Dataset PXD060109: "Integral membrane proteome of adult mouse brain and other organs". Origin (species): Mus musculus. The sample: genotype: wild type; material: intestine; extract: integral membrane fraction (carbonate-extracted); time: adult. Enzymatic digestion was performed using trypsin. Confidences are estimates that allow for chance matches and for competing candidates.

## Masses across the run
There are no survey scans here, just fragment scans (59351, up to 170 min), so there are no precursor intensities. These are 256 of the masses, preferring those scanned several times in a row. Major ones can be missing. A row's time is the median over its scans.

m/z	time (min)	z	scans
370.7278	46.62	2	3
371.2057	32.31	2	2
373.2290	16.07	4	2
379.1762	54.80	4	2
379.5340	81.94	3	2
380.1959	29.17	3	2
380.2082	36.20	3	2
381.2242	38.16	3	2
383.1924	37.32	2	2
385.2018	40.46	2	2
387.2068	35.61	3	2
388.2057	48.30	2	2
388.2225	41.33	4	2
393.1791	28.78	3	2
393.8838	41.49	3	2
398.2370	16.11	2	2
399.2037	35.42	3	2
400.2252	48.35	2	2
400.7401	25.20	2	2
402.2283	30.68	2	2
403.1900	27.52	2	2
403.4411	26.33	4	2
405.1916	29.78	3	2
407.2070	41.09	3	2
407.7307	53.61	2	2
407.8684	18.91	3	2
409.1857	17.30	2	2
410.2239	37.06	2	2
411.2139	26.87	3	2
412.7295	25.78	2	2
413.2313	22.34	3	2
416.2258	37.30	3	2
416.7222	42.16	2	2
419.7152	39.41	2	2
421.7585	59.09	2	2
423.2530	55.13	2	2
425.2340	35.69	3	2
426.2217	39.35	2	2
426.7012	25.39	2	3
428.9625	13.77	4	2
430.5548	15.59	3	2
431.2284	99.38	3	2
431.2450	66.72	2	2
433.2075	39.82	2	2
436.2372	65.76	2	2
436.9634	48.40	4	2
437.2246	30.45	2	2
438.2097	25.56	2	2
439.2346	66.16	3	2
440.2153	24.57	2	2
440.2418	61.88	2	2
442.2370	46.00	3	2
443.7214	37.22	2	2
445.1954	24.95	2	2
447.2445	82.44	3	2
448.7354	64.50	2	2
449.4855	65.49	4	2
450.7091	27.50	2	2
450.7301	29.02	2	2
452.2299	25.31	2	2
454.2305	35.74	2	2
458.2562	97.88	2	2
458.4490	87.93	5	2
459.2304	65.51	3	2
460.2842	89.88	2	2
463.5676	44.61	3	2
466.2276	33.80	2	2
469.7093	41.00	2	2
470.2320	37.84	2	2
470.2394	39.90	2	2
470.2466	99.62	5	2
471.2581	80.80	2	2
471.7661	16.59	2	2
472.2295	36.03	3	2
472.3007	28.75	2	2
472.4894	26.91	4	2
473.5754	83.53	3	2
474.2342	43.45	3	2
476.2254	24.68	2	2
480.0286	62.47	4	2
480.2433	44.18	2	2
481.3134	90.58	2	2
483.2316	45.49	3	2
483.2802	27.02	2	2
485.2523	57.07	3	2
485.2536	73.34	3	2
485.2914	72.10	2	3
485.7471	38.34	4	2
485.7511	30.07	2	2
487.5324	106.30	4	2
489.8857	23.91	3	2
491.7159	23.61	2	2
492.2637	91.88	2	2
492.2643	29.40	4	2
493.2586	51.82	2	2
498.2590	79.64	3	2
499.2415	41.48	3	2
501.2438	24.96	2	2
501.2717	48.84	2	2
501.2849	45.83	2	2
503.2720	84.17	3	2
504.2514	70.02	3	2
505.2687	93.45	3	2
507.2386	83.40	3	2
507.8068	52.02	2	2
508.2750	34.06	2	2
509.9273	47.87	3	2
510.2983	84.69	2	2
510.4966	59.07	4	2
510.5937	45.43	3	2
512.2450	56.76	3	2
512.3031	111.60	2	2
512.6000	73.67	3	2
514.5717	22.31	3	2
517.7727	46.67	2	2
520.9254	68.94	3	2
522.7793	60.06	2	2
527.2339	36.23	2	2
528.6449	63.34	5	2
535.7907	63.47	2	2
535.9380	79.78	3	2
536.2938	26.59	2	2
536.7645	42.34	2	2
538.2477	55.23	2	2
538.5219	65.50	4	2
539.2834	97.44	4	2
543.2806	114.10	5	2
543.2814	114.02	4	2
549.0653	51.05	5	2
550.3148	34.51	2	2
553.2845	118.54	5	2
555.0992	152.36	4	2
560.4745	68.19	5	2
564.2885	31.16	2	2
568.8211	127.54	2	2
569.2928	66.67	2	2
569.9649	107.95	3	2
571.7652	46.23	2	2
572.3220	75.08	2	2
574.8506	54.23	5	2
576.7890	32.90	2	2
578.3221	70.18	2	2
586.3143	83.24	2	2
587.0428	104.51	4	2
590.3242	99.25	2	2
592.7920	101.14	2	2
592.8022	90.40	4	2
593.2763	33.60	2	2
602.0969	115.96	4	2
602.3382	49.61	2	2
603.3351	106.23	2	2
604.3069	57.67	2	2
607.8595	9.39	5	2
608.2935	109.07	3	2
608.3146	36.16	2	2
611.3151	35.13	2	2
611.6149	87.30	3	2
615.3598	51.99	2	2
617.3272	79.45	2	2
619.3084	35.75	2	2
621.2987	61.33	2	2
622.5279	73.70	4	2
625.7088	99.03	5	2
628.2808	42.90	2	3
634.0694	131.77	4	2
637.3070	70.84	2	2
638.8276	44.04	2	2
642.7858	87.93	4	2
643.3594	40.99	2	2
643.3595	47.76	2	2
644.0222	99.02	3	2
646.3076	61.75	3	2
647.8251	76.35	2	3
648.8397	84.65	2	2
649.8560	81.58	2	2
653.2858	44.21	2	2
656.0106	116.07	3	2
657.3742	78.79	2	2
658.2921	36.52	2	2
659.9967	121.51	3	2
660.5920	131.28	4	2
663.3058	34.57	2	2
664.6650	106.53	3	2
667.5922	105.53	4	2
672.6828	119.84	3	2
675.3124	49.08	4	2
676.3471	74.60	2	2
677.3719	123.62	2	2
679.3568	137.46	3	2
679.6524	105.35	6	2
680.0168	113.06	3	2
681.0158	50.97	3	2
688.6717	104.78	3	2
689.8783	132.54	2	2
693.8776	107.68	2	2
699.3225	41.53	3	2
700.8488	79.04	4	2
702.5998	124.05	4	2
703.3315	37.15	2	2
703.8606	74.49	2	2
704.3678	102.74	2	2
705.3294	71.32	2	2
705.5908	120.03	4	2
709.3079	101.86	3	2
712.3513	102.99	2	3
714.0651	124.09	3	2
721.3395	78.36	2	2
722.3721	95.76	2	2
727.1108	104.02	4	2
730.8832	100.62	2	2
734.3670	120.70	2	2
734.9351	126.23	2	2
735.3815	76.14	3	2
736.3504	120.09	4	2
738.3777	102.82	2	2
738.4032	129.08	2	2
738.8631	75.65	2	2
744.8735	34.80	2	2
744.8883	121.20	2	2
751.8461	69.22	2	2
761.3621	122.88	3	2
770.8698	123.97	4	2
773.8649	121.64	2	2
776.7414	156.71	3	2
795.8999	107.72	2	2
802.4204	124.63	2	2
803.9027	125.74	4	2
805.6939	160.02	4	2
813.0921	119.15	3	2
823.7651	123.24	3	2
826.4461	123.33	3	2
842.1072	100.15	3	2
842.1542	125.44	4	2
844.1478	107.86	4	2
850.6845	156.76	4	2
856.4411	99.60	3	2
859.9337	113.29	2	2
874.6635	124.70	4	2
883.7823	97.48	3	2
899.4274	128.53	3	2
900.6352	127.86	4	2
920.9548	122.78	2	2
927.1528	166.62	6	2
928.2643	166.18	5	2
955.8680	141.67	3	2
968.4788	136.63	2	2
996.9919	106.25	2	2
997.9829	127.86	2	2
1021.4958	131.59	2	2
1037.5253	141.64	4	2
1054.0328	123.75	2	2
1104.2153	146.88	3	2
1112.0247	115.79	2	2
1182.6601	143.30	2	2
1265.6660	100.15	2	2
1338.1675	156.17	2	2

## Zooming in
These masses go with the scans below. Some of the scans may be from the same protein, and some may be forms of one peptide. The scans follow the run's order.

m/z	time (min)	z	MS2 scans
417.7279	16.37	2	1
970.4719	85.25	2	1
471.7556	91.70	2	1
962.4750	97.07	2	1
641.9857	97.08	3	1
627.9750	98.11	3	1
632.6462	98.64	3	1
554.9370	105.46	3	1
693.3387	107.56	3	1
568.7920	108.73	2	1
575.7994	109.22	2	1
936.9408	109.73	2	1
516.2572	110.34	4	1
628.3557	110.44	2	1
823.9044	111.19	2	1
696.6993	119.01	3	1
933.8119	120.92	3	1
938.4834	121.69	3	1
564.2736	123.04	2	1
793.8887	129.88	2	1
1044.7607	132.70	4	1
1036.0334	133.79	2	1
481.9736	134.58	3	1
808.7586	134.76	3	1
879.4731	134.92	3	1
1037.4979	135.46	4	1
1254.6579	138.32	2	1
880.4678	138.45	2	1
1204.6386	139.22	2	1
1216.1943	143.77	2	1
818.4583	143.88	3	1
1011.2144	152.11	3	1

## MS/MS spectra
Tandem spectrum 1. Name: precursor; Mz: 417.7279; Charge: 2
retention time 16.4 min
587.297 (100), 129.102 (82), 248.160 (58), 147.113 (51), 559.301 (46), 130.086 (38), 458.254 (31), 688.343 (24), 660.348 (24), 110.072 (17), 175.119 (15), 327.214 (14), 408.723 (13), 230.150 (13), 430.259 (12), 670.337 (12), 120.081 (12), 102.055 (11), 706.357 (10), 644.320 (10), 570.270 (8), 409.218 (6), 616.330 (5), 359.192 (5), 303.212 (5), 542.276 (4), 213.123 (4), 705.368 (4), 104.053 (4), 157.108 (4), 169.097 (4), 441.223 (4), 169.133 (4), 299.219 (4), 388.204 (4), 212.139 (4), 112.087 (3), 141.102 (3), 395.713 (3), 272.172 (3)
Leading candidate: RAVMETK
Posterior probability: 99%
Labelled peaks:
Imm-E	102.055
Imm-M	104.053
Imm-R-NH3	112.087
y1-H2O	129.102
y1-NH3	130.086
y1	147.113
y2-H2O	230.150
y2	248.160
a3	299.219
b3	327.214
y3-H2O	359.192
p-H2O++	408.723
p-NH3++	409.218
a4	430.259
b4-NH3	441.223
b4	458.254
a5	559.301
b5-NH3	570.270
b5	587.297
a6	660.348
b6-H2O	670.337
b6	688.343

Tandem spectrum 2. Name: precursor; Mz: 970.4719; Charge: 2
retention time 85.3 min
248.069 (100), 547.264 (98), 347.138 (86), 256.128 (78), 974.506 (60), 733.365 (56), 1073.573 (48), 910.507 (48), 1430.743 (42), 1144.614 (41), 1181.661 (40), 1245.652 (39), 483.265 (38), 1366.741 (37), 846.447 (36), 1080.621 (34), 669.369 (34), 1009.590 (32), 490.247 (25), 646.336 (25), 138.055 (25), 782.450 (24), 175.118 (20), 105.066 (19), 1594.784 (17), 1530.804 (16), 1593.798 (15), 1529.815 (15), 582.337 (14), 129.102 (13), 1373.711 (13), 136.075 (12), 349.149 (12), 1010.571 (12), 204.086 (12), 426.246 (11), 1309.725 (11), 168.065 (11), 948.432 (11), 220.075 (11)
Leading candidate: SC(cam)VYGQTAVQLSVGPM(ox)AR
Posterior probability: 99%
Labelled peaks:
Imm-Y	136.075
y1	175.118
a2	220.075
b2	248.069
b3	347.138
internal-YGQ	349.149
y4-CH4SO	426.246
y5-CH4SO	483.265
y4	490.247
y5	547.264
y6-CH4SO	582.337
y6	646.336
y7-CH4SO	669.369
y7	733.365
y8-CH4SO	782.450
y8	846.447
y9-CH4SO	910.507
b9-H2O	948.432
y9	974.506
y10	1073.573
y11	1144.614
y12-CH4SO	1181.661
y12	1245.652
y13-CH4SO	1309.725
y14-CH4SO	1366.741
y13	1373.711
y14	1430.743
y15	1593.798

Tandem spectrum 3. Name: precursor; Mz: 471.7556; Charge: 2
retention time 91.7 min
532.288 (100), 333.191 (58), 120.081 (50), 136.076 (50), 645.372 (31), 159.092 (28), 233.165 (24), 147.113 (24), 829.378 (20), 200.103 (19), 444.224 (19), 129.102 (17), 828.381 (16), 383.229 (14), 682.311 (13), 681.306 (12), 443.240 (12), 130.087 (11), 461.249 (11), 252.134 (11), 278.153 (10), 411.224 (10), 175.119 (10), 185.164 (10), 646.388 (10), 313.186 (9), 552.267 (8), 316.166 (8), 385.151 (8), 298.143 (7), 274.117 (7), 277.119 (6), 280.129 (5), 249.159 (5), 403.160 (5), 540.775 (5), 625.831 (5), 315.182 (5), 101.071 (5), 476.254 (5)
Leading candidate: (pyro)-QSVIAQWK
Posterior probability: 99%
Labelled peaks:
Imm-Q	101.071
y1-H2O	129.102
y1-NH3	130.087
y1	147.113
Imm-W	159.092
internal-AQ	200.103
b3-H2O	280.129
b3	298.143
internal-IAQ	313.186
y2-H2O	315.182
y2-NH3	316.166
y2	333.191
a4	383.229
b4	411.224
y3-H2O	443.240
y3-NH3	444.224
y3	461.249
y4	532.288
y5	645.372

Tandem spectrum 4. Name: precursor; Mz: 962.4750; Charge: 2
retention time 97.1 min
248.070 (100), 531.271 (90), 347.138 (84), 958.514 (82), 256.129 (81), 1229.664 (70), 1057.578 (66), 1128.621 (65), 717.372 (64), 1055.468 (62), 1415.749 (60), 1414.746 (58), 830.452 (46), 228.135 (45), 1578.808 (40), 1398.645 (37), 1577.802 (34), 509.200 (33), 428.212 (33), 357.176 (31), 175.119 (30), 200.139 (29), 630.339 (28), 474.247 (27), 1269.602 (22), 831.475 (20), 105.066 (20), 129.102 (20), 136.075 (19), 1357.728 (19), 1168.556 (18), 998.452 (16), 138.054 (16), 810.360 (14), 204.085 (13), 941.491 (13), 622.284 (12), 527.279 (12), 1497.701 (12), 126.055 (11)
Relative to scan 2, this peptide measures about 15.99 Da lighter. Recurring here: scan 2's b2, b3 and y1. Moved by the same mass: that scan's y4 to 474.247, y5 to 531.271, y6 to 630.339, y7 to 717.372, y8 to 830.452.
Leading candidate: SC(cam)VYGQTAVQLSVGPMAR
Posterior probability: 99%
Labelled peaks:
Imm-Y	136.075
y1	175.119
internal-VQ-CO	200.139
internal-VQ	228.135
b2	248.070
b3	347.138
y4	474.247
y5	531.271
y6	630.339
y7	717.372
y8	830.452
y9-NH3	941.491
y9	958.514
y10	1057.578
y11	1128.621
y12	1229.664
y13	1357.728
y14	1414.746
y14 isotope	1415.749
y15	1577.802
y15 isotope	1578.808

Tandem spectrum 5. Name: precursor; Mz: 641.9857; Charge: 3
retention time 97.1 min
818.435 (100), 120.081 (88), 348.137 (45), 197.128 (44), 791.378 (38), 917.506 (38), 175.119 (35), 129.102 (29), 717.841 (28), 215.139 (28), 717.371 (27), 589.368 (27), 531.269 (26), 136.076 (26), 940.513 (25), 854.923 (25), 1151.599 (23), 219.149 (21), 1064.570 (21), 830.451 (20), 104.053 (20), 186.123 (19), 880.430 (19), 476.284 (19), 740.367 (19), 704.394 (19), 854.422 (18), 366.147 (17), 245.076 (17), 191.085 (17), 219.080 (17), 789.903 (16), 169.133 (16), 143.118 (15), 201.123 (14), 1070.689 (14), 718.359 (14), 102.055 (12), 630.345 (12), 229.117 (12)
Same neutral mass as scan 4, at another charge and at about the same time. Shared peaks include that scan's y1, y5, y6, y7 and y8.
Leading candidate: SC(cam)VYGQTAVQLSVGPMAR
Posterior probability: 90%
Labelled peaks:
Imm-M	104.053
Imm-Y	136.076
y1	175.119
y4-NH3++	229.117
y5	531.269
y6	630.345
y7	717.371
y8	830.451
y9-H2O	940.513
Apparently also in the isolation window: MSFVNDLTVTR/2 at m/z 641.83, with b2 219.080, b3 366.147, y4 476.284, y5 589.368, y6 704.394, y7 818.435, y8 917.506, y9 1064.570, y10 1151.599

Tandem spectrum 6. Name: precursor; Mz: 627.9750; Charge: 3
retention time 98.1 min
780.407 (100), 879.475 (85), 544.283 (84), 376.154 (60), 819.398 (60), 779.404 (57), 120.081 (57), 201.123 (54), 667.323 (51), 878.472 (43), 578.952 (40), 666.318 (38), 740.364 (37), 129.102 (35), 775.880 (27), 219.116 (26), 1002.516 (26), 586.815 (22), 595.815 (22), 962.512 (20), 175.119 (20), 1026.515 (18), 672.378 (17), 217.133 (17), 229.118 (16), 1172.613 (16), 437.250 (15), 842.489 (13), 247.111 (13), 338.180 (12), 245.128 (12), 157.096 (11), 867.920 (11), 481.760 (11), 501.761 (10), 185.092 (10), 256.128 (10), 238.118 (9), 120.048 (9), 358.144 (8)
Leading candidate: FPSAFC(cam)GIC(cam)GLKPTGNR
Posterior probability: 99%
Labelled peaks:
Imm-F	120.081
y1	175.119
a2	217.133
internal-PSA-H2O	238.118
b2	245.128
internal-PSA	256.128
y9++	501.761
y5	544.283
y16+++	578.952
y11++	586.815
y6	672.378
y13++	740.364
y14++	775.880
y15++	819.398
y8	842.489
y16++	867.920
y9	1002.516
y11	1172.613

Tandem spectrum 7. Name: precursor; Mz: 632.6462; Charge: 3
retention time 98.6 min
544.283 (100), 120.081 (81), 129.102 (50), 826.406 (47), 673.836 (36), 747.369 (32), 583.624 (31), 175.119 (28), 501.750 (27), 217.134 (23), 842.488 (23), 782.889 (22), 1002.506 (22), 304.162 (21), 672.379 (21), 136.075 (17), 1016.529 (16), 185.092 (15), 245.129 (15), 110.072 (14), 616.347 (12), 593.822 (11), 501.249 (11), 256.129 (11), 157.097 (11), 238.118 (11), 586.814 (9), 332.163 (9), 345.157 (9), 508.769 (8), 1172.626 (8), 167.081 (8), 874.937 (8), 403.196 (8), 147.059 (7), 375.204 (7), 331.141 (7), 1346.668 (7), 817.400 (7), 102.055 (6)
Compared with scan 6, the neutral mass is about 14.01 Da heavier. The peaks in common include that scan's b2, y1, y5, y6, y8, y9, y11 and y11++. Moved by the same mass, divided by the ion's charge: that scan's y13++ to 747.369, y14++ to 782.889, y15++ to 826.406, y16++ to 874.937, y16+++ to 583.624.
Leading candidate: FPSAFC(pam)GIC(cam)GLKPTGNR
Posterior probability: 90%
Labelled peaks:
Imm-F	120.081
internal-PS-CO	157.097
internal-PS-H2O	167.081
y1	175.119
internal-PS	185.092
a2	217.134
internal-PSA-H2O	238.118
b2	245.129
internal-PSA	256.129
a3	304.162
internal-GIC(cam)	331.141
b3	332.163
internal-C(pam)GI	345.157
a4	375.204
b4	403.196
y5	544.283
y16+++	583.624
y11++	586.814
y6	672.379
y12++	673.836
y13++	747.369
y14++	782.889
y15-H2O++	817.400
y15++	826.406
y8	842.488
y16++	874.937
y9	1002.506
y11	1172.626
y12	1346.668

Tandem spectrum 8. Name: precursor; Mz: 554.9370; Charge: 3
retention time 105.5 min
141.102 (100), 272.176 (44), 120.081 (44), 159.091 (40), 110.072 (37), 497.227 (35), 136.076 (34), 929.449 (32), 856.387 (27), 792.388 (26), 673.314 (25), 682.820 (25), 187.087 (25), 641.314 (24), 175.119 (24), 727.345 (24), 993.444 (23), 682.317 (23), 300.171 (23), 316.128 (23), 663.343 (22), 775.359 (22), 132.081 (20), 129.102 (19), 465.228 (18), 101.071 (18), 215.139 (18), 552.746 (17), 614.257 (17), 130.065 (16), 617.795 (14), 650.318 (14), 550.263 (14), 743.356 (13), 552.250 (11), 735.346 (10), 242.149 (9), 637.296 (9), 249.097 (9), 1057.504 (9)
Leading candidate: LWELQHEIEM(ox)YR
Posterior probability: 99%
Labelled peaks:
Imm-Q	101.071
Imm-H	110.072
Imm-Y	136.076
Imm-W	159.091
y1	175.119
internal-LQ	242.149
a2	272.176
b2	300.171
internal-WE	316.128
y7-CH4SO++	465.228
y7++	497.227
y4-CH4SO	550.263
y8-H2O++	552.250
y8-NH3++	552.746
y4	614.257
y9++	617.795
y10-CH4SO++	650.318
y5-CH4SO	663.343
y10-H2O++	673.314
y10++	682.317
y10++ isotope	682.820
y5	727.345
y11-CH4SO++	743.356
y11++	775.359
y6-CH4SO	792.388
y6	856.387
y7-CH4SO	929.449
y7	993.444
y8-CH4SO	1057.504

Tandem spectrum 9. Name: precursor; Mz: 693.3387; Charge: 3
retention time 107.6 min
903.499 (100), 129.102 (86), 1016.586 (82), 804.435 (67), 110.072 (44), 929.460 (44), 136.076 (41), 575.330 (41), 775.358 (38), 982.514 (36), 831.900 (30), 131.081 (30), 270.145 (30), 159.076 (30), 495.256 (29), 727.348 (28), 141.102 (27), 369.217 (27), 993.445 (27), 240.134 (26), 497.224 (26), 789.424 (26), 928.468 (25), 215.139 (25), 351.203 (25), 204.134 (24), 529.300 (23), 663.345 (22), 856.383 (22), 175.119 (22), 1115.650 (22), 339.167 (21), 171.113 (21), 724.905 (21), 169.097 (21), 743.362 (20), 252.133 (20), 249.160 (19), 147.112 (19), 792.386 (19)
Against scan 8, the neutral mass is about 415.21 Da heavier. Recurring here: scan 8's y1, y5, y6, y7, y7++ and y11++.
Leading candidate: SAEKLWELQHEIEM(ox)YR
Posterior probability: 90%
Labelled peaks:
Imm-H	110.072
a2	131.081
Imm-Y	136.076
b2	159.076
y1	175.119
y7++	497.224
b5	529.300
y5-CH4SO	663.345
y5	727.348
y11-CH4SO++	743.362
y11++	775.358
y6-CH4SO	792.386
y12++	831.900
y6	856.383
y7	993.445

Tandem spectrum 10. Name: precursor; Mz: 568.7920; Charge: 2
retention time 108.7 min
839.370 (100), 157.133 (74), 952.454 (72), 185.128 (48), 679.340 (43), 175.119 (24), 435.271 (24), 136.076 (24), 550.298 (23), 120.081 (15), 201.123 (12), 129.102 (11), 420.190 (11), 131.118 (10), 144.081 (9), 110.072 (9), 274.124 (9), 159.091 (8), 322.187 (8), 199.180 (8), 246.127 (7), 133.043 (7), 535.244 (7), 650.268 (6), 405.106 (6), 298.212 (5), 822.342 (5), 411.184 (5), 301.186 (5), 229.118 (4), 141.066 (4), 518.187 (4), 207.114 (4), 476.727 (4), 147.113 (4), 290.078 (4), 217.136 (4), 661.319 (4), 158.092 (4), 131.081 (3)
Leading candidate: ALLC(cam)EDLFR
Posterior probability: 99%
Labelled peaks:
Imm-F	120.081
Imm-C(cam)	133.043
a2	157.133
y1-NH3	158.092
y1	175.119
b2	185.128
internal-DL-CO	201.123
internal-DL	229.118
internal-LC(cam)-CO	246.127
internal-LC(cam)	274.124
internal-C(cam)E	290.078
b3	298.212
y2	322.187
internal-C(cam)ED	405.106
y6-H2O++	411.184
y6++	420.190
y3	435.271
y7++	476.727
internal-LC(cam)ED	518.187
y4	550.298
y5	679.340
y6-NH3	822.342
y6	839.370
y7	952.454

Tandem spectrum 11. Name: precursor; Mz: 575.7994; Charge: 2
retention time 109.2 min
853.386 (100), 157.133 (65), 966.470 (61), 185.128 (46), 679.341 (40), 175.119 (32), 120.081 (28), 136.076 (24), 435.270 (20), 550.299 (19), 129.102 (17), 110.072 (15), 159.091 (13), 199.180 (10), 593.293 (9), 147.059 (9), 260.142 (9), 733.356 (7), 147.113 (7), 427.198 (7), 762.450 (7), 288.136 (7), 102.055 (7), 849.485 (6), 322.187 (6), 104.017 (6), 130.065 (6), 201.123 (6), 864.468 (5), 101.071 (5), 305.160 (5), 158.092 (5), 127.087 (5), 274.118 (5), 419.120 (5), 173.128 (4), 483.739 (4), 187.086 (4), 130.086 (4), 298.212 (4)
Compared with scan 10, the neutral mass is about 14.01 Da heavier. Shared peaks include scan 10's b2, b3, y1, y2, y3, y4 and y5. Shifted by that mass, divided by the ion's charge: that scan's y6 to 853.386, y6++ to 427.198, y7 to 966.470, y7++ to 483.739.
Leading candidate: ALLC(pam)EDLFR
Posterior probability: 90%
Labelled peaks:
Imm-E	102.055
Imm-F	120.081
a2	157.133
y1-NH3	158.092
y1	175.119
b2	185.128
internal-LC(pam)-CO	260.142
internal-LC(pam)	288.136
b3	298.212
y2-NH3	305.160
y2	322.187
internal-C(pam)ED	419.120
y6++	427.198
y3	435.270
y7++	483.739
y4	550.299
y5	679.341
y6	853.386
y7	966.470

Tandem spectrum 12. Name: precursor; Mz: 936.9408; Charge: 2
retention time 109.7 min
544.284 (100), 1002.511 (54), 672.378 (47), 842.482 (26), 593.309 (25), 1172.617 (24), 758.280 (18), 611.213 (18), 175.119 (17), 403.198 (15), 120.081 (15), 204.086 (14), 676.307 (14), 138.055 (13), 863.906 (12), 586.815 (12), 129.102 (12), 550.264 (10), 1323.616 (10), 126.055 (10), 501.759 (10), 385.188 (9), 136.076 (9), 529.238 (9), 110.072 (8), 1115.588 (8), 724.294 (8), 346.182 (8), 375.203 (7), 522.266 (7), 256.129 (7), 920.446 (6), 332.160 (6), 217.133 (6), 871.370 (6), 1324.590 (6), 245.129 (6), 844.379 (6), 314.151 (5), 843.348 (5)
Relative to scan 6, the neutral mass is about 9.04 Da lighter. The peaks in common include that scan's y1, y5, y6, y8, y9, y9++, y11 and y11++.
Leading candidate: FPSAFC(triox)GIC(cam)GLKPTGNR
Posterior probability: 90%
Labelled peaks:
Imm-F	120.081
y1	175.119
a2	217.133
b2	245.129
internal-PSA	256.129
b3-H2O	314.151
b3	332.160
y3	346.182
a4	375.203
b4-H2O	385.188
b4	403.198
y9++	501.759
y5	544.284
b5	550.264
y11++	586.815
internal-PSAFC(triox)G	611.213
y6	672.378
b7	758.280
y8	842.482
b8	871.370
y9	1002.511
y10	1115.588
y11	1172.617
y12	1323.616

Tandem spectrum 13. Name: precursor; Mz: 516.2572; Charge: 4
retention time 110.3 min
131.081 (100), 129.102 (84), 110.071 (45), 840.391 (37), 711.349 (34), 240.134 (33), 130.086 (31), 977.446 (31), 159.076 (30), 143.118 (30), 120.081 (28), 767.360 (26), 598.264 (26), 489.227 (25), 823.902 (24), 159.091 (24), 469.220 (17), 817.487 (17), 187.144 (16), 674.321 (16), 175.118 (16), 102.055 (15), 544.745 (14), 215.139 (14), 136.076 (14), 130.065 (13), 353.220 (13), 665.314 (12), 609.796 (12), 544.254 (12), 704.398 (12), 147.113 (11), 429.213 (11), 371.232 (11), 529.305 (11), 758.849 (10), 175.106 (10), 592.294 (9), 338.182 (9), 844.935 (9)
Compared with scan 9, the neutral mass is about 15.99 Da lighter. The peaks in common include that scan's b2 and y1. Moved by the same mass, divided by the ion's charge: scan 9's y5 to 711.349, y6 to 840.391, y7 to 977.446, y7++ to 489.227, y11++ to 767.360.
Leading candidate: SAEKLWELQHEIEMYR
Posterior probability: 99%
Labelled peaks:
Imm-E	102.055
Imm-H	110.071
a2	131.081
Imm-Y	136.076
b2	159.076
Imm-W	159.091
y1	175.118
y2	338.182
internal-LWE	429.213
y3	469.220
y7++	489.227
y8-H2O++	544.254
y8-NH3++	544.745
y13+++	592.294
y4	598.264
y9++	609.796
y10-H2O++	665.314
y10++	674.321
y5	711.349
y11-NH3++	758.849
y11++	767.360
y12++	823.902
y6	840.391
y7	977.446

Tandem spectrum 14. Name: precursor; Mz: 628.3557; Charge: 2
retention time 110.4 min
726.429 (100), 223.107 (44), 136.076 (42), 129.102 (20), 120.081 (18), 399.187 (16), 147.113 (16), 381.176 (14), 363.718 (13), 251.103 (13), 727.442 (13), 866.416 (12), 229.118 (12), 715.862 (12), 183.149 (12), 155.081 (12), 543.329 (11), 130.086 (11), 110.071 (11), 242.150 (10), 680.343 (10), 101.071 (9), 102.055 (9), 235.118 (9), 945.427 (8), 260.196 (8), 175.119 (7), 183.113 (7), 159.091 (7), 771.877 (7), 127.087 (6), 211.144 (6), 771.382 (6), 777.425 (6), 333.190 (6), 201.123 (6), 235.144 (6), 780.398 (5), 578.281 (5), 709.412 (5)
Leading candidate: LDSTIPPLPFR
Posterior probability: 90%
Labelled peaks:
Imm-F	120.081
y1	175.119
a2	201.123
b2	229.118
y6++	363.718
b4-H2O	399.187
y6-NH3	709.412
y6	726.429

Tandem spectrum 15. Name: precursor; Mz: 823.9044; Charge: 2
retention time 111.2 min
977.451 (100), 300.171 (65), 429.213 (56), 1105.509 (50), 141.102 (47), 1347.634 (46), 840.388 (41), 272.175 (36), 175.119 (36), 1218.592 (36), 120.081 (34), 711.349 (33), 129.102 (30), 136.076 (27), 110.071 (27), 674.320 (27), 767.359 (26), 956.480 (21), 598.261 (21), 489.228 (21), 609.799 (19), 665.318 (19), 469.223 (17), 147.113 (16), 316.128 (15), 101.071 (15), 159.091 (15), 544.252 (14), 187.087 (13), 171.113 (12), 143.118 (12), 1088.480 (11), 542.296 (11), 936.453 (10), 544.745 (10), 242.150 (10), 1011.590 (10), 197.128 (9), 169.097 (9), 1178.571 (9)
Compared with scan 8, this peptide measures about 15.99 Da lighter. Recurring here: that scan's b2 and y1. Moved by the same mass, divided by the ion's charge: scan 8's y4 to 598.261, y5 to 711.349, y6 to 840.388, y7 to 977.451, y7++ to 489.228.
Leading candidate: LWELQHEIEMYR
Posterior probability: 99%
Labelled peaks:
Imm-Q	101.071
Imm-H	110.071
Imm-Y	136.076
Imm-W	159.091
y1	175.119
internal-LQ	242.150
a2	272.175
b2	300.171
internal-WE	316.128
b3	429.213
y3	469.223
y7++	489.228
b4	542.296
y8-H2O++	544.252
y8-NH3++	544.745
y4	598.261
y9++	609.799
y10-H2O++	665.318
y10++	674.320
y5	711.349
y11++	767.359
y6	840.388
b7	936.453
y7	977.451
y8-NH3	1088.480
y8	1105.509
b9	1178.571
y9	1218.592
y10	1347.634

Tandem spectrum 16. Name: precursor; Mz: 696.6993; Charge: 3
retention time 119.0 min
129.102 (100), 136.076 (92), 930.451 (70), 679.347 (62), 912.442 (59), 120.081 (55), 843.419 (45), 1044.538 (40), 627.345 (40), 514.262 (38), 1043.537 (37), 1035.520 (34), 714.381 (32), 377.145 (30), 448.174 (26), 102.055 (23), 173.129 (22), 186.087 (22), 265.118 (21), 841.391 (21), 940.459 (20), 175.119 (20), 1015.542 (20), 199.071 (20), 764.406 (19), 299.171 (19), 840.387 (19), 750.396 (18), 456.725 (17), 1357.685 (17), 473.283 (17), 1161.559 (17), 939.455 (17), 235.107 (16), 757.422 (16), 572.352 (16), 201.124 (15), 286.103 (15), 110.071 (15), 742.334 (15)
Leading candidate: QGLLYGVPVSLKEC(cam)FSYK
Posterior probability: 60%
Labelled peaks:
Imm-E	102.055
Imm-F	120.081
y1-H2O	129.102
Imm-Y	136.076
b2	186.087
b3	299.171
y11++	679.347
b7-NH3	714.381
p++	1044.538
y9	1161.559
y11	1357.685

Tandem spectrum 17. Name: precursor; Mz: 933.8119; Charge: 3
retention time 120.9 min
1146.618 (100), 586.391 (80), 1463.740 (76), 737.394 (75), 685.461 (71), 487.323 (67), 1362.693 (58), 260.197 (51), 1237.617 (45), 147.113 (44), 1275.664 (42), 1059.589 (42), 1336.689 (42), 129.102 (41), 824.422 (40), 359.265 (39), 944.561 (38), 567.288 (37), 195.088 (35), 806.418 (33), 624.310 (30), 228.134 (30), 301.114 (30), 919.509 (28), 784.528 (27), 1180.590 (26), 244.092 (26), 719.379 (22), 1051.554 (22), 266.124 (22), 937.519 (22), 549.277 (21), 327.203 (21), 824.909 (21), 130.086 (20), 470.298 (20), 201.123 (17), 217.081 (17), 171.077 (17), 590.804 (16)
Leading candidate: GHASTLGLSLNEGVTSESDC(cam)VVVQVLK
Posterior probability: 99%
Labelled peaks:
y1-H2O	129.102
y1-NH3	130.086
y1	147.113
b2	195.088
internal-LS	201.123
internal-SE	217.081
internal-LN	228.134
internal-NE	244.092
y2	260.197
b3	266.124
internal-NEG	301.114
internal-VVQ	327.203
y3	359.265
y4-NH3	470.298
y4	487.323
b6-H2O	549.277
b6	567.288
y5	586.391
b12++	590.804
b7	624.310
y6	685.461
b8	737.394
y7	784.528
b9-H2O	806.418
b9	824.422
b10	937.519
y8	944.561
b11	1051.554
y9	1059.589
y10	1146.618
b12	1180.590
b13	1237.617
y11	1275.664
b14	1336.689
y12	1362.693
y13	1463.740

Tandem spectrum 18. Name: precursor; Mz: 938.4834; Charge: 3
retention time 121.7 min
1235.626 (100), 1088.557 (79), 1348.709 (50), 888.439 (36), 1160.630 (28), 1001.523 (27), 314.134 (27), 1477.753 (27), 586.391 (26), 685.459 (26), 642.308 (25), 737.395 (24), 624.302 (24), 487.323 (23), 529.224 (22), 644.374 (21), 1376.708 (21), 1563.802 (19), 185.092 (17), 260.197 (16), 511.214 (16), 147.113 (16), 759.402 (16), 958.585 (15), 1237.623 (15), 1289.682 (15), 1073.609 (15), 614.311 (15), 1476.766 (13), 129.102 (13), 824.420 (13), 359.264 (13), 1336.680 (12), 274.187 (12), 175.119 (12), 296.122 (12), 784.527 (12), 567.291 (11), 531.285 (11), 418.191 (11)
Relative to scan 17, the neutral mass is about 14.01 Da heavier. Recurring here: that scan's b14, y1, y2, y3, y4, y5, y6 and y7. Moved by the same mass: scan 17's y8 to 958.585, y9 to 1073.609, y10 to 1160.630, y11 to 1289.682, y12 to 1376.708.
Leading candidate: GHASTLGLSLNEGVTSESDC(pam)VVVQVLK
Posterior probability: 90%
Labelled peaks:
y1-H2O	129.102
y1	147.113
y2	260.197
y3	359.264
y4	487.323
b6	567.291
y5	586.391
b7	624.302
y6	685.459
b8	737.395
y7	784.527
b9	824.420
y8	958.585
y9	1073.609
y10	1160.630
b13	1237.623
y11	1289.682
b14	1336.680
y12	1376.708
y13	1477.753

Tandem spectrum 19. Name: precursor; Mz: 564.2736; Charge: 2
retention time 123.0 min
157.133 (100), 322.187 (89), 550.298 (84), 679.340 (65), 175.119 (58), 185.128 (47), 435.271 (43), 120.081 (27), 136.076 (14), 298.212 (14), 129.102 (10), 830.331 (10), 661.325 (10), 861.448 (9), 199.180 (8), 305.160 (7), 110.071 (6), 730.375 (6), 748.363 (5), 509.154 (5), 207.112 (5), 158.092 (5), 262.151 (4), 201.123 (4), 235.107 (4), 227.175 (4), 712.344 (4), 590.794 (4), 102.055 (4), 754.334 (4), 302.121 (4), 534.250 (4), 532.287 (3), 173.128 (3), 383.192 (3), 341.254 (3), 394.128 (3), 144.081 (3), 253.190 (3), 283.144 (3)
Against scan 10, the neutral mass is about 9.04 Da lighter. Shared peaks include scan 10's b2, b3, y1, y2, y3, y4 and y5. Shifted by that mass: scan 10's y6 to 830.331.
Leading candidate: ALLC(triox)EDLFR
Posterior probability: 90%
Labelled peaks:
Imm-E	102.055
Imm-F	120.081
a2	157.133
y1-NH3	158.092
y1	175.119
b2	185.128
internal-LL-CO	199.180
internal-LL	227.175
b3	298.212
y2-NH3	305.160
y2	322.187
internal-LC(triox)E	394.128
y3	435.271
internal-LC(triox)ED	509.154
y4-H2O	532.287
y4	550.298
y5-H2O	661.325
y5	679.340
y6	830.331

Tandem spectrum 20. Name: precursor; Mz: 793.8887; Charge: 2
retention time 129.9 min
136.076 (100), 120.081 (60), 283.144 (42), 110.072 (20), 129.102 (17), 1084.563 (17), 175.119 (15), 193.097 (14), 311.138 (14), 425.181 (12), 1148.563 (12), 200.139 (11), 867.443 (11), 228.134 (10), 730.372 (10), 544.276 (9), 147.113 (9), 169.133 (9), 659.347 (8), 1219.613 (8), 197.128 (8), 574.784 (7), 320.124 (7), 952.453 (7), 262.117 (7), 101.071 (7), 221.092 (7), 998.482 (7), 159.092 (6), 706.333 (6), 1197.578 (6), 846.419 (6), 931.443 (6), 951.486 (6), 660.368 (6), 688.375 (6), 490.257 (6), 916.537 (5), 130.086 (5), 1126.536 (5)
Leading candidate: GYFGDMWDNILKK
Posterior probability: 90%
Labelled peaks:
Imm-F	120.081
y1-H2O	129.102
y1-NH3	130.086
Imm-Y	136.076
y1	147.113
Imm-W	159.092
a2	193.097
internal-NI-CO	200.139
b2	221.092
internal-NI	228.134
internal-YF-CO	283.144
internal-YF	311.138
internal-FGD	320.124
b4	425.181
y10	1219.613

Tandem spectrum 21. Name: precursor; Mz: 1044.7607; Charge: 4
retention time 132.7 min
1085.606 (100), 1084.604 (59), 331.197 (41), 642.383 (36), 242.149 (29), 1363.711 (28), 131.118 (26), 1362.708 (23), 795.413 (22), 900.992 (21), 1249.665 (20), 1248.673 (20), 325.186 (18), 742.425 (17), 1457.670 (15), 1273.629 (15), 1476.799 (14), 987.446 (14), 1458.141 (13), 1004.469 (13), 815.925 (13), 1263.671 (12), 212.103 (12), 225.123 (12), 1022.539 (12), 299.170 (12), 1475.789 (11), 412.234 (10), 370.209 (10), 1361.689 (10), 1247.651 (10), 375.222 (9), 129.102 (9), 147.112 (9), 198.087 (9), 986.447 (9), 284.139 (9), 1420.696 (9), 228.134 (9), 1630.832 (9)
Leading candidate: LQGAVPFVHTNVPQSMLSYDC(cam)SNPLFGQTMNPWKPSK
Posterior probability: 90%
Labelled peaks:
y1-H2O	129.102
y1	147.112
b2-NH3	225.123
internal-GAV	228.134
b2	242.149
b3	299.170
internal-VPQ	325.186
y3	331.197
b4	370.209
internal-PWK	412.234
y6	742.425
y14++	815.925
b12	1263.671
y11	1273.629
y12	1420.696
y14	1630.832

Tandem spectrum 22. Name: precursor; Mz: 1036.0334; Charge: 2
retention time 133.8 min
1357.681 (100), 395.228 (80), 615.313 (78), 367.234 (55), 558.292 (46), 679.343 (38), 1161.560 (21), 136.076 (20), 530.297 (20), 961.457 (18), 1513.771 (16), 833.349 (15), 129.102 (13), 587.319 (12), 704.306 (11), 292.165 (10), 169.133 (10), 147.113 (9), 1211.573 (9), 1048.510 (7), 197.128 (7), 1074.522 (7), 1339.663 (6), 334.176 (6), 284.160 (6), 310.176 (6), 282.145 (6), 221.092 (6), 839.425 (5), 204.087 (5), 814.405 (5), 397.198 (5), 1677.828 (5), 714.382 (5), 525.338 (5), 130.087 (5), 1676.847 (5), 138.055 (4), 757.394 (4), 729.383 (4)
Leading candidate: (pyro)-QGLLYGVPVSLKEC(cam)FSYK
Posterior probability: 99%
Labelled peaks:
y1-H2O	129.102
y1-NH3	130.087
Imm-Y	136.076
y1	147.113
internal-VP-CO	169.133
internal-VP	197.128
internal-YG	221.092
b3	282.145
internal-PVS	284.160
y2-H2O	292.165
y2	310.176
internal-LYG	334.176
a4	367.234
b4	395.228
internal-PVSLK	525.338
a5	530.297
b5	558.292
a6	587.319
b6	615.313
y11++	679.343
y5	704.306
b7	714.382
y13++	757.394
y6	833.349
y8	1074.522
y9	1161.560
y11-H2O	1339.663
y11	1357.681
y13	1513.771
y14	1676.847

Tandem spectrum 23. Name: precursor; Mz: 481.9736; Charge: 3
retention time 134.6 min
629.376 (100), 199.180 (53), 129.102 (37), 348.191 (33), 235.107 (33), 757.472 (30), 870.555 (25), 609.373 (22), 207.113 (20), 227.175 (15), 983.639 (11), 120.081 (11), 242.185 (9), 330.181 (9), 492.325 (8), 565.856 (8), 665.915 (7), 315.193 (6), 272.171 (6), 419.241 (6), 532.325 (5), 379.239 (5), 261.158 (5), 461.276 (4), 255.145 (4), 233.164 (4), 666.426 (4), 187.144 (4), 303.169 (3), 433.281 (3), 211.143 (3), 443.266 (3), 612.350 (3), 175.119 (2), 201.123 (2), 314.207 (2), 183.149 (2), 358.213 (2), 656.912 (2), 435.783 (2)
Leading candidate: LLSFLLKPLFPR
Posterior probability: 99%
Labelled peaks:
Imm-F	120.081
y1	175.119
internal-PL-CO	183.149
a2	199.180
internal-LS	201.123
internal-SF-CO	207.113
internal-PL	211.143
b2	227.175
internal-FL-CO	233.164
internal-SF	235.107
internal-LK	242.185
y2-NH3	255.145
internal-FL	261.158
y2	272.171
b3	314.207
y5++	315.193
internal-LSF-H2O	330.181
internal-LSF	348.191
internal-PLF	358.213
y6++	379.239
y3	419.241
a4	433.281
y7++	435.783
b4-H2O	443.266
b4	461.276
y8++	492.325
y4	532.325
y9++	565.856
y10++	609.373
y5-NH3	612.350
y5	629.376
y11-H2O++	656.912
y11++	665.915
y6	757.472
y7	870.555
y8	983.639

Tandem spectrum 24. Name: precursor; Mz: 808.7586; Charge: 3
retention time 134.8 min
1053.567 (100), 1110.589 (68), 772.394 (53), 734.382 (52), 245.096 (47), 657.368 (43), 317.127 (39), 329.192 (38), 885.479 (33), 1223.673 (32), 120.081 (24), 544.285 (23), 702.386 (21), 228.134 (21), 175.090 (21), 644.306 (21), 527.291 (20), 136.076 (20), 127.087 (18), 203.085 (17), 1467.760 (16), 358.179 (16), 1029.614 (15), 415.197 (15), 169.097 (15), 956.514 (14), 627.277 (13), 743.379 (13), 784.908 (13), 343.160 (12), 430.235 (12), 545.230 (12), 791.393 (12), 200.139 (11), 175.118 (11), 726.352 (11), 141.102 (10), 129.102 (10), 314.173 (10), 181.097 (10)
Leading candidate: AMNLDVVLTPM(ox)LGPALDLNTPGR
Posterior probability: 99%
Labelled peaks:
internal-PA-CO	141.102
internal-PA	169.097
a2	175.090
y1	175.118
internal-NL-CO	200.139
b2	203.085
internal-NL	228.134
internal-PM(ox)	245.096
internal-DVV	314.173
b3	317.127
y3	329.192
internal-NLD	343.160
internal-PM(ox)L	358.179
internal-PM(ox)LG	415.197
y4	430.235
y10++	527.291
y5	544.285
b6-NH3	627.277
b6	644.306
y6	657.368
y14-CH4SO++	702.386
b7-NH3	726.352
y14++	734.382
b7	743.379
y7	772.394
y15++	784.908
y8	885.479
y9	956.514
y10	1053.567
y11	1110.589
y12	1223.673
y14	1467.760

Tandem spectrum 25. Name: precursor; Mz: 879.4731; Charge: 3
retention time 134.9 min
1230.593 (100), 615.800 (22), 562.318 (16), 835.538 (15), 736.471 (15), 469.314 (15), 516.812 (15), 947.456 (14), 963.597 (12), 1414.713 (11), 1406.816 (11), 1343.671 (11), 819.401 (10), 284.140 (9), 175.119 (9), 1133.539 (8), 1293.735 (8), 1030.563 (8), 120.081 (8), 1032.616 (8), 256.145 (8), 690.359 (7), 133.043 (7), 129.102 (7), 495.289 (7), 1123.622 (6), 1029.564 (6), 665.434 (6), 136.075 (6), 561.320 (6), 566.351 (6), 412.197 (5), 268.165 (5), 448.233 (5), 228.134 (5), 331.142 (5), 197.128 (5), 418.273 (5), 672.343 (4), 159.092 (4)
Leading candidate: KGIGLPVAVQC(cam)VALPWQEELC(cam)LR
Posterior probability: 99%
Labelled peaks:
Imm-C(cam)	133.043
Imm-W	159.092
y1	175.119
internal-PV	197.128
internal-VQ	228.134
internal-PW-CO	256.145
internal-GLP	268.165
internal-PW	284.140
internal-C(cam)VA	331.142
internal-PWQ	412.197
b9++	418.273
y3	448.233
b5	469.314
internal-PVAVQ	495.289
y4	561.320
b11++	562.318
y9++	615.800
b7	665.434
y10++	672.343
y5	690.359
b8	736.471
y6	819.401
b9	835.538
y7	947.456
b10	963.597
b11	1123.622
y8	1133.539
y9	1230.593
b13	1293.735
y10	1343.671
b14	1406.816
y11	1414.713

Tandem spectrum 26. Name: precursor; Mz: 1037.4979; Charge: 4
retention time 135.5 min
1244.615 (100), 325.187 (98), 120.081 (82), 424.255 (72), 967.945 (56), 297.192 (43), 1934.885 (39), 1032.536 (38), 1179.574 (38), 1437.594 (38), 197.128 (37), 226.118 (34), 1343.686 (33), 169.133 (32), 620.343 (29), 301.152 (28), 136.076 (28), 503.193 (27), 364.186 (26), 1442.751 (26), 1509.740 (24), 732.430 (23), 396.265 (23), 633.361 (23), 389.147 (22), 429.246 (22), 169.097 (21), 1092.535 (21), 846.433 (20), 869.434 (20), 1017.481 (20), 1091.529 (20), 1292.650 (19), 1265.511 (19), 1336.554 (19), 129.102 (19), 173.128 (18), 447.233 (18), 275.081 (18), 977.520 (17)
Leading candidate: ATGAISYTVLYNC(cam)LDFPAGVVPVTTVTAEDDAQMEHYK
Posterior probability: 60%
Labelled peaks:
Imm-F	120.081
y1-H2O	129.102
Imm-Y	136.076
internal-PAG	226.118
b4	301.152
internal-PAGV	325.187
internal-ISY	364.186
internal-C(cam)LD	389.147
internal-PAGVV	424.255
y3	447.233
internal-NC(cam)LD	503.193
b9-H2O	846.433
y17++	967.945
b10	977.520
y18++	1017.481
y22++	1179.574
y10	1265.511
y11	1336.554
y12	1437.594
b14-H2O	1509.740
y17	1934.885

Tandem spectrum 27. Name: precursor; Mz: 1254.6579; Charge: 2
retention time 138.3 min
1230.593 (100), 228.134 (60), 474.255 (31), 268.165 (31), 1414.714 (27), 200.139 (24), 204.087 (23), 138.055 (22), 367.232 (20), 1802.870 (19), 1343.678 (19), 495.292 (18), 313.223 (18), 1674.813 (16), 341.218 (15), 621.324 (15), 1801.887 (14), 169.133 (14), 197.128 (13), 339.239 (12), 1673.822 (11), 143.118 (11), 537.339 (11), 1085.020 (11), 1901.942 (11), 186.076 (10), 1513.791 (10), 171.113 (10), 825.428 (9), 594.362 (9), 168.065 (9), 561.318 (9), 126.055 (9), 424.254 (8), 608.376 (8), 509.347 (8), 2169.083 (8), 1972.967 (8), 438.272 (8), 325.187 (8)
Relative to scan 25, the neutral mass is about 128.10 Da lighter. Recurring here: that scan's y4, y9, y10 and y11. Shifted by that mass: that scan's b5 to 341.218 (b4 here), b7 to 537.339 (b6 here), b8 to 608.376 (b7 here).
Leading candidate: GIGLPVAVQC(cam)VALPWQEELC(cam)LR
Posterior probability: 99%
Labelled peaks:
a2	143.118
internal-PV-CO	169.133
b2	171.113
internal-PV	197.128
a3	200.139
b3	228.134
internal-GLP	268.165
a4	313.223
b4	341.218
internal-GLPV	367.232
b5	438.272
internal-PVAVQ	495.292
a6	509.347
b6	537.339
y4	561.318
b7	608.376
y9	1230.593
y10	1343.678
y11	1414.714
y12	1513.791
y13	1673.822
y13 isotope	1674.813
y14	1801.887

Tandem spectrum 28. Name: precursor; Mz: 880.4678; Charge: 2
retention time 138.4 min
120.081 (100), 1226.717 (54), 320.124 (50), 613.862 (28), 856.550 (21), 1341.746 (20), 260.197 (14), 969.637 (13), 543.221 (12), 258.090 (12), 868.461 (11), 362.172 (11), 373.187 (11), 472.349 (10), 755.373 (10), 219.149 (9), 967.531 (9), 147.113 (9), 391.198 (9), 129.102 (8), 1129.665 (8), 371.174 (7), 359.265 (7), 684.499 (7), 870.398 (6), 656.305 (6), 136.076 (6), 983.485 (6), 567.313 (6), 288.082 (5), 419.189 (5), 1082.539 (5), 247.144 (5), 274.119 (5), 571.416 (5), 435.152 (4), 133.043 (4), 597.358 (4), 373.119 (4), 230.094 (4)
Leading candidate: GDFVDPC(cam)LGDLVLVLK
Posterior probability: 99%
Labelled peaks:
Imm-F	120.081
y1-H2O	129.102
Imm-C(cam)	133.043
y1	147.113
internal-FV-CO	219.149
internal-PC(cam)-CO	230.094
internal-FV	247.144
internal-PC(cam)	258.090
y2	260.197
internal-C(cam)L	274.119
b3	320.124
y3	359.265
internal-DFV	362.172
internal-PC(cam)L	371.174
internal-DPC(cam)	373.119
a4	391.198
b4	419.189
y4	472.349
internal-PC(cam)LGD	543.221
y5	571.416
y11++	613.862
internal-PC(cam)LGDL	656.305
y6	684.499
y8	856.550
y9	969.637
y10	1129.665
y11	1226.717
y12	1341.746

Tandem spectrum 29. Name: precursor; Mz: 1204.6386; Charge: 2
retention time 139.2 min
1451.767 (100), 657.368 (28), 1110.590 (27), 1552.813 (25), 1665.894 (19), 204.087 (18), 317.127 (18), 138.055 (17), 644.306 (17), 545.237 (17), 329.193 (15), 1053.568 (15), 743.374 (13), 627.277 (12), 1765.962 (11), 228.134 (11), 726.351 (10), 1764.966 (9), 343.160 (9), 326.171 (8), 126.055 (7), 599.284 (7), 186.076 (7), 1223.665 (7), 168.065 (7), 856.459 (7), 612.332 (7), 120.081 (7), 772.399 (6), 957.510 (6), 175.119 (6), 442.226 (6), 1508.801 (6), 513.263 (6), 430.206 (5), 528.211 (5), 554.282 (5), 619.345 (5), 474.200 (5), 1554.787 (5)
Compared with scan 24, this peptide measures about 15.99 Da lighter. Shared peaks include scan 24's b7, y1, y3, y6, y7, y10, y11 and y12. Shifted by that mass: that scan's y14 to 1451.767.
Leading candidate: AMNLDVVLTPMLGPALDLNTPGR
Posterior probability: 99%
Labelled peaks:
y1	175.119
internal-NL	228.134
b3	317.127
y3	329.193
internal-NLD	343.160
internal-NLDV	442.226
internal-MNLD	474.200
b5-NH3	528.211
b5	545.237
b6-NH3	627.277
b6	644.306
y6	657.368
b7-NH3	726.351
b7	743.374
y7	772.399
b8	856.459
b9	957.510
y10	1053.568
y11	1110.590
y12	1223.665
y14	1451.767
y15	1552.813
y16	1665.894
y17	1764.966
y17 isotope	1765.962

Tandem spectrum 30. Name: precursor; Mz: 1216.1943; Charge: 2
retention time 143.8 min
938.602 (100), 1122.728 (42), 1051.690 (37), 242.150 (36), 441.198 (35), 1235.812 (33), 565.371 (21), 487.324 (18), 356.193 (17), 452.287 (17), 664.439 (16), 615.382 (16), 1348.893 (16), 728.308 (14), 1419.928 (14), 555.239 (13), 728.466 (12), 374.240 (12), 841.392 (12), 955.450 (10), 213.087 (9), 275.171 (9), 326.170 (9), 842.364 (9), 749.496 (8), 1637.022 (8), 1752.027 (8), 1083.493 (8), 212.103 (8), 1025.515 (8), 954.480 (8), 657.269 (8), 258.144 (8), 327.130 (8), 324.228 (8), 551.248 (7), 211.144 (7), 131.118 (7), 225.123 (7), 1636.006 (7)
Leading candidate: LQNPDLDSEALLALPLLQLVQK
Posterior probability: 99%
Labelled peaks:
internal-LP	211.144
internal-NP	212.103
internal-PD	213.087
b2-NH3	225.123
b2	242.150
y2-NH3	258.144
y2	275.171
internal-LPL	324.228
internal-PDL	326.170
internal-NPD	327.130
b3	356.193
y3	374.240
internal-PDLD	441.198
internal-PLLQ	452.287
y4	487.324
b5-NH3	551.248
internal-PLLQL	565.371
y5	615.382
internal-PDLDSE	657.269
internal-PLLQLV	664.439
y6	728.466
y8	938.602
y9	1051.690
b10	1083.493
y10	1122.728
y11	1235.812
y12	1348.893
y13	1419.928
y15	1636.006
y15 isotope	1637.022

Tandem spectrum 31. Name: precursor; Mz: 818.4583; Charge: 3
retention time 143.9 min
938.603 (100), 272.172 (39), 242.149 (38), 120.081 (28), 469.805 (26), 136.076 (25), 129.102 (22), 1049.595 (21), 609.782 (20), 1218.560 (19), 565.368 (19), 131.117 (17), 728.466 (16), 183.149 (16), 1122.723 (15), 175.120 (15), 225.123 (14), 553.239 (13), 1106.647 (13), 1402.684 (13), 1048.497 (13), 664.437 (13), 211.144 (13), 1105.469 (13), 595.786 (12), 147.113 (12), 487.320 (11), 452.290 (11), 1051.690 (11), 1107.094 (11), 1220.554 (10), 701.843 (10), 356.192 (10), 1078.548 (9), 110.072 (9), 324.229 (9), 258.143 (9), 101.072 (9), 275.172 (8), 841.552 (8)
Relative to scan 30, this peptide measures about 21.98 Da heavier. Recurring here: scan 30's b2, b3, y2, y4, y6, y8, y9 and y10. Shifted by that mass: that scan's b10 to 1105.469.
Leading candidate: LQNPDLDSEALLALPLLQLVQK, carrying a sodium ion in place of a proton (+21.982 Da) at an undetermined site
Posterior probability: 90%
Labelled peaks:
Imm-Q	101.072
y1-H2O	129.102
y1	147.113
internal-LP-CO	183.149
internal-LP	211.144
b2-NH3	225.123
b2	242.149
y2-NH3	258.143
y2	275.172
internal-LPL	324.229
b3	356.192
internal-PLLQ	452.290
y8++	469.805
y4	487.320
internal-PLLQL	565.368
internal-PLLQLV	664.437
y6	728.466
y7	841.552
y8	938.603
y19++	1049.595
y9	1051.690
b10	1105.469
y10	1122.723
b11	1218.560
b13	1402.684

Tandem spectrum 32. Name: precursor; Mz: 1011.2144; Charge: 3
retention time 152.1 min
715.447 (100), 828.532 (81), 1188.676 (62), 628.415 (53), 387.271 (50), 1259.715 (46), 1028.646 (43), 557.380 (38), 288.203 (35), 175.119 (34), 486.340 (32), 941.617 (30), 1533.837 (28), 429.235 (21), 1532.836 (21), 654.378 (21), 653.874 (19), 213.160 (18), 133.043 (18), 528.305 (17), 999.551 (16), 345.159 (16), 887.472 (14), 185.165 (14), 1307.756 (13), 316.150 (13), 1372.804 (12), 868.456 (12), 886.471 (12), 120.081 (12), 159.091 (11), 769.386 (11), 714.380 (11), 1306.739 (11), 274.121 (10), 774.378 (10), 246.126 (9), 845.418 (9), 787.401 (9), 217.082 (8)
Leading candidate: VLSEVWTALSGLSGVC(cam)LAC(cam)SLLSAAVVLR
Posterior probability: 99%
Labelled peaks:
Imm-C(cam)	133.043
Imm-W	159.091
y1	175.119
a2	185.165
b2	213.160
internal-SE	217.082
internal-C(cam)L-CO	246.126
internal-C(cam)L	274.121
y2	288.203
internal-SEV	316.150
internal-C(cam)LA	345.159
y3	387.271
b4	429.235
y4	486.340
b5	528.305
y5	557.380
y6	628.415
b6	714.380
y7	715.447
y8	828.532
b8-H2O	868.456
b8	886.471
y9	941.617
b9	999.551
y10	1028.646
y11	1188.676
y12	1259.715
y13	1372.804
y14	1532.836
y14 isotope	1533.837

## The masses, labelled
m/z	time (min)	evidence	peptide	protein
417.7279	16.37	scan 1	RAVMETK	Faah
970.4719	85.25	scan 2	SC(cam)VYGQTAVQLSVGPM(ox)AR	Faah
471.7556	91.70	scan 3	(pyro)-QSVIAQWK	Faah
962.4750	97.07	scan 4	SC(cam)VYGQTAVQLSVGPMAR	Faah
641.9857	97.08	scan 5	SC(cam)VYGQTAVQLSVGPMAR	Faah
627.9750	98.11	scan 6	FPSAFC(cam)GIC(cam)GLKPTGNR	Faah
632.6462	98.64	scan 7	FPSAFC(pam)GIC(cam)GLKPTGNR	Faah
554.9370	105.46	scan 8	LWELQHEIEM(ox)YR	Faah
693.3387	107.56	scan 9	SAEKLWELQHEIEM(ox)YR	Faah
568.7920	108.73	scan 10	ALLC(cam)EDLFR	Faah
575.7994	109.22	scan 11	ALLC(pam)EDLFR	Faah
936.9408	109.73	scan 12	FPSAFC(triox)GIC(cam)GLKPTGNR	Faah
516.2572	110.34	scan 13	SAEKLWELQHEIEMYR	Faah
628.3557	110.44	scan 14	LDSTIPPLPFR	Faah
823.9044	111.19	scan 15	LWELQHEIEMYR	Faah
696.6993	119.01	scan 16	QGLLYGVPVSLKEC(cam)FSYK (uncertain)	Faah, if the peptide is right
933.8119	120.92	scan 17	GHASTLGLSLNEGVTSESDC(cam)VVVQVLK	Faah
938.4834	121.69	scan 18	GHASTLGLSLNEGVTSESDC(pam)VVVQVLK	Faah
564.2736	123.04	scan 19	ALLC(triox)EDLFR	Faah
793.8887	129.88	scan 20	GYFGDMWDNILKK	Faah
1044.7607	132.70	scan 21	LQGAVPFVHTNVPQSMLSYDC(cam)SNPLFGQTMNPWKPSK	Faah
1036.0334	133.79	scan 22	(pyro)-QGLLYGVPVSLKEC(cam)FSYK	Faah
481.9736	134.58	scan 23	LLSFLLKPLFPR	Faah
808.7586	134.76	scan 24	AMNLDVVLTPM(ox)LGPALDLNTPGR	Faah
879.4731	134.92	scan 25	KGIGLPVAVQC(cam)VALPWQEELC(cam)LR	Faah
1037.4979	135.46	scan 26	ATGAISYTVLYNC(cam)LDFPAGVVPVTTVTAEDDAQMEHYK (uncertain)	Faah, if the peptide is right
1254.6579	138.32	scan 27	GIGLPVAVQC(cam)VALPWQEELC(cam)LR	Faah
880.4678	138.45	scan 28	GDFVDPC(cam)LGDLVLVLK	Faah
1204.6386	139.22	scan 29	AMNLDVVLTPMLGPALDLNTPGR	Faah
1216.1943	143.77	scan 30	LQNPDLDSEALLALPLLQLVQK	Faah
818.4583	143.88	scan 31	LQNPDLDSEALLALPLLQLVQK with a sodium ion in place of a proton (+21.982 Da) (unlocalised)	Faah
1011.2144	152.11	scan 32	VLSEVWTALSGLSGVC(cam)LAC(cam)SLLSAAVVLR	Faah

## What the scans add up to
- Scans 1, 2, 3, 4, 5, 6, 7, 8, 9, 10, 11, 12, 13, 14, 15, 17, 18, 19, 20, 21, 22, 23, 24, 25, 27, 28, 29, 30, 31 and 32: 19 peptides of Fatty-acid amide hydrolase 1 (Faah, O08914). These scans cover residues 2-30, 64-85, 131-212, 244-260, 268-285, 296-315, 344-350, 394-409, 417-428, 440-486, 525-537 and 541-563 of its 579 residues. Scans 16 and 26 may belong here too.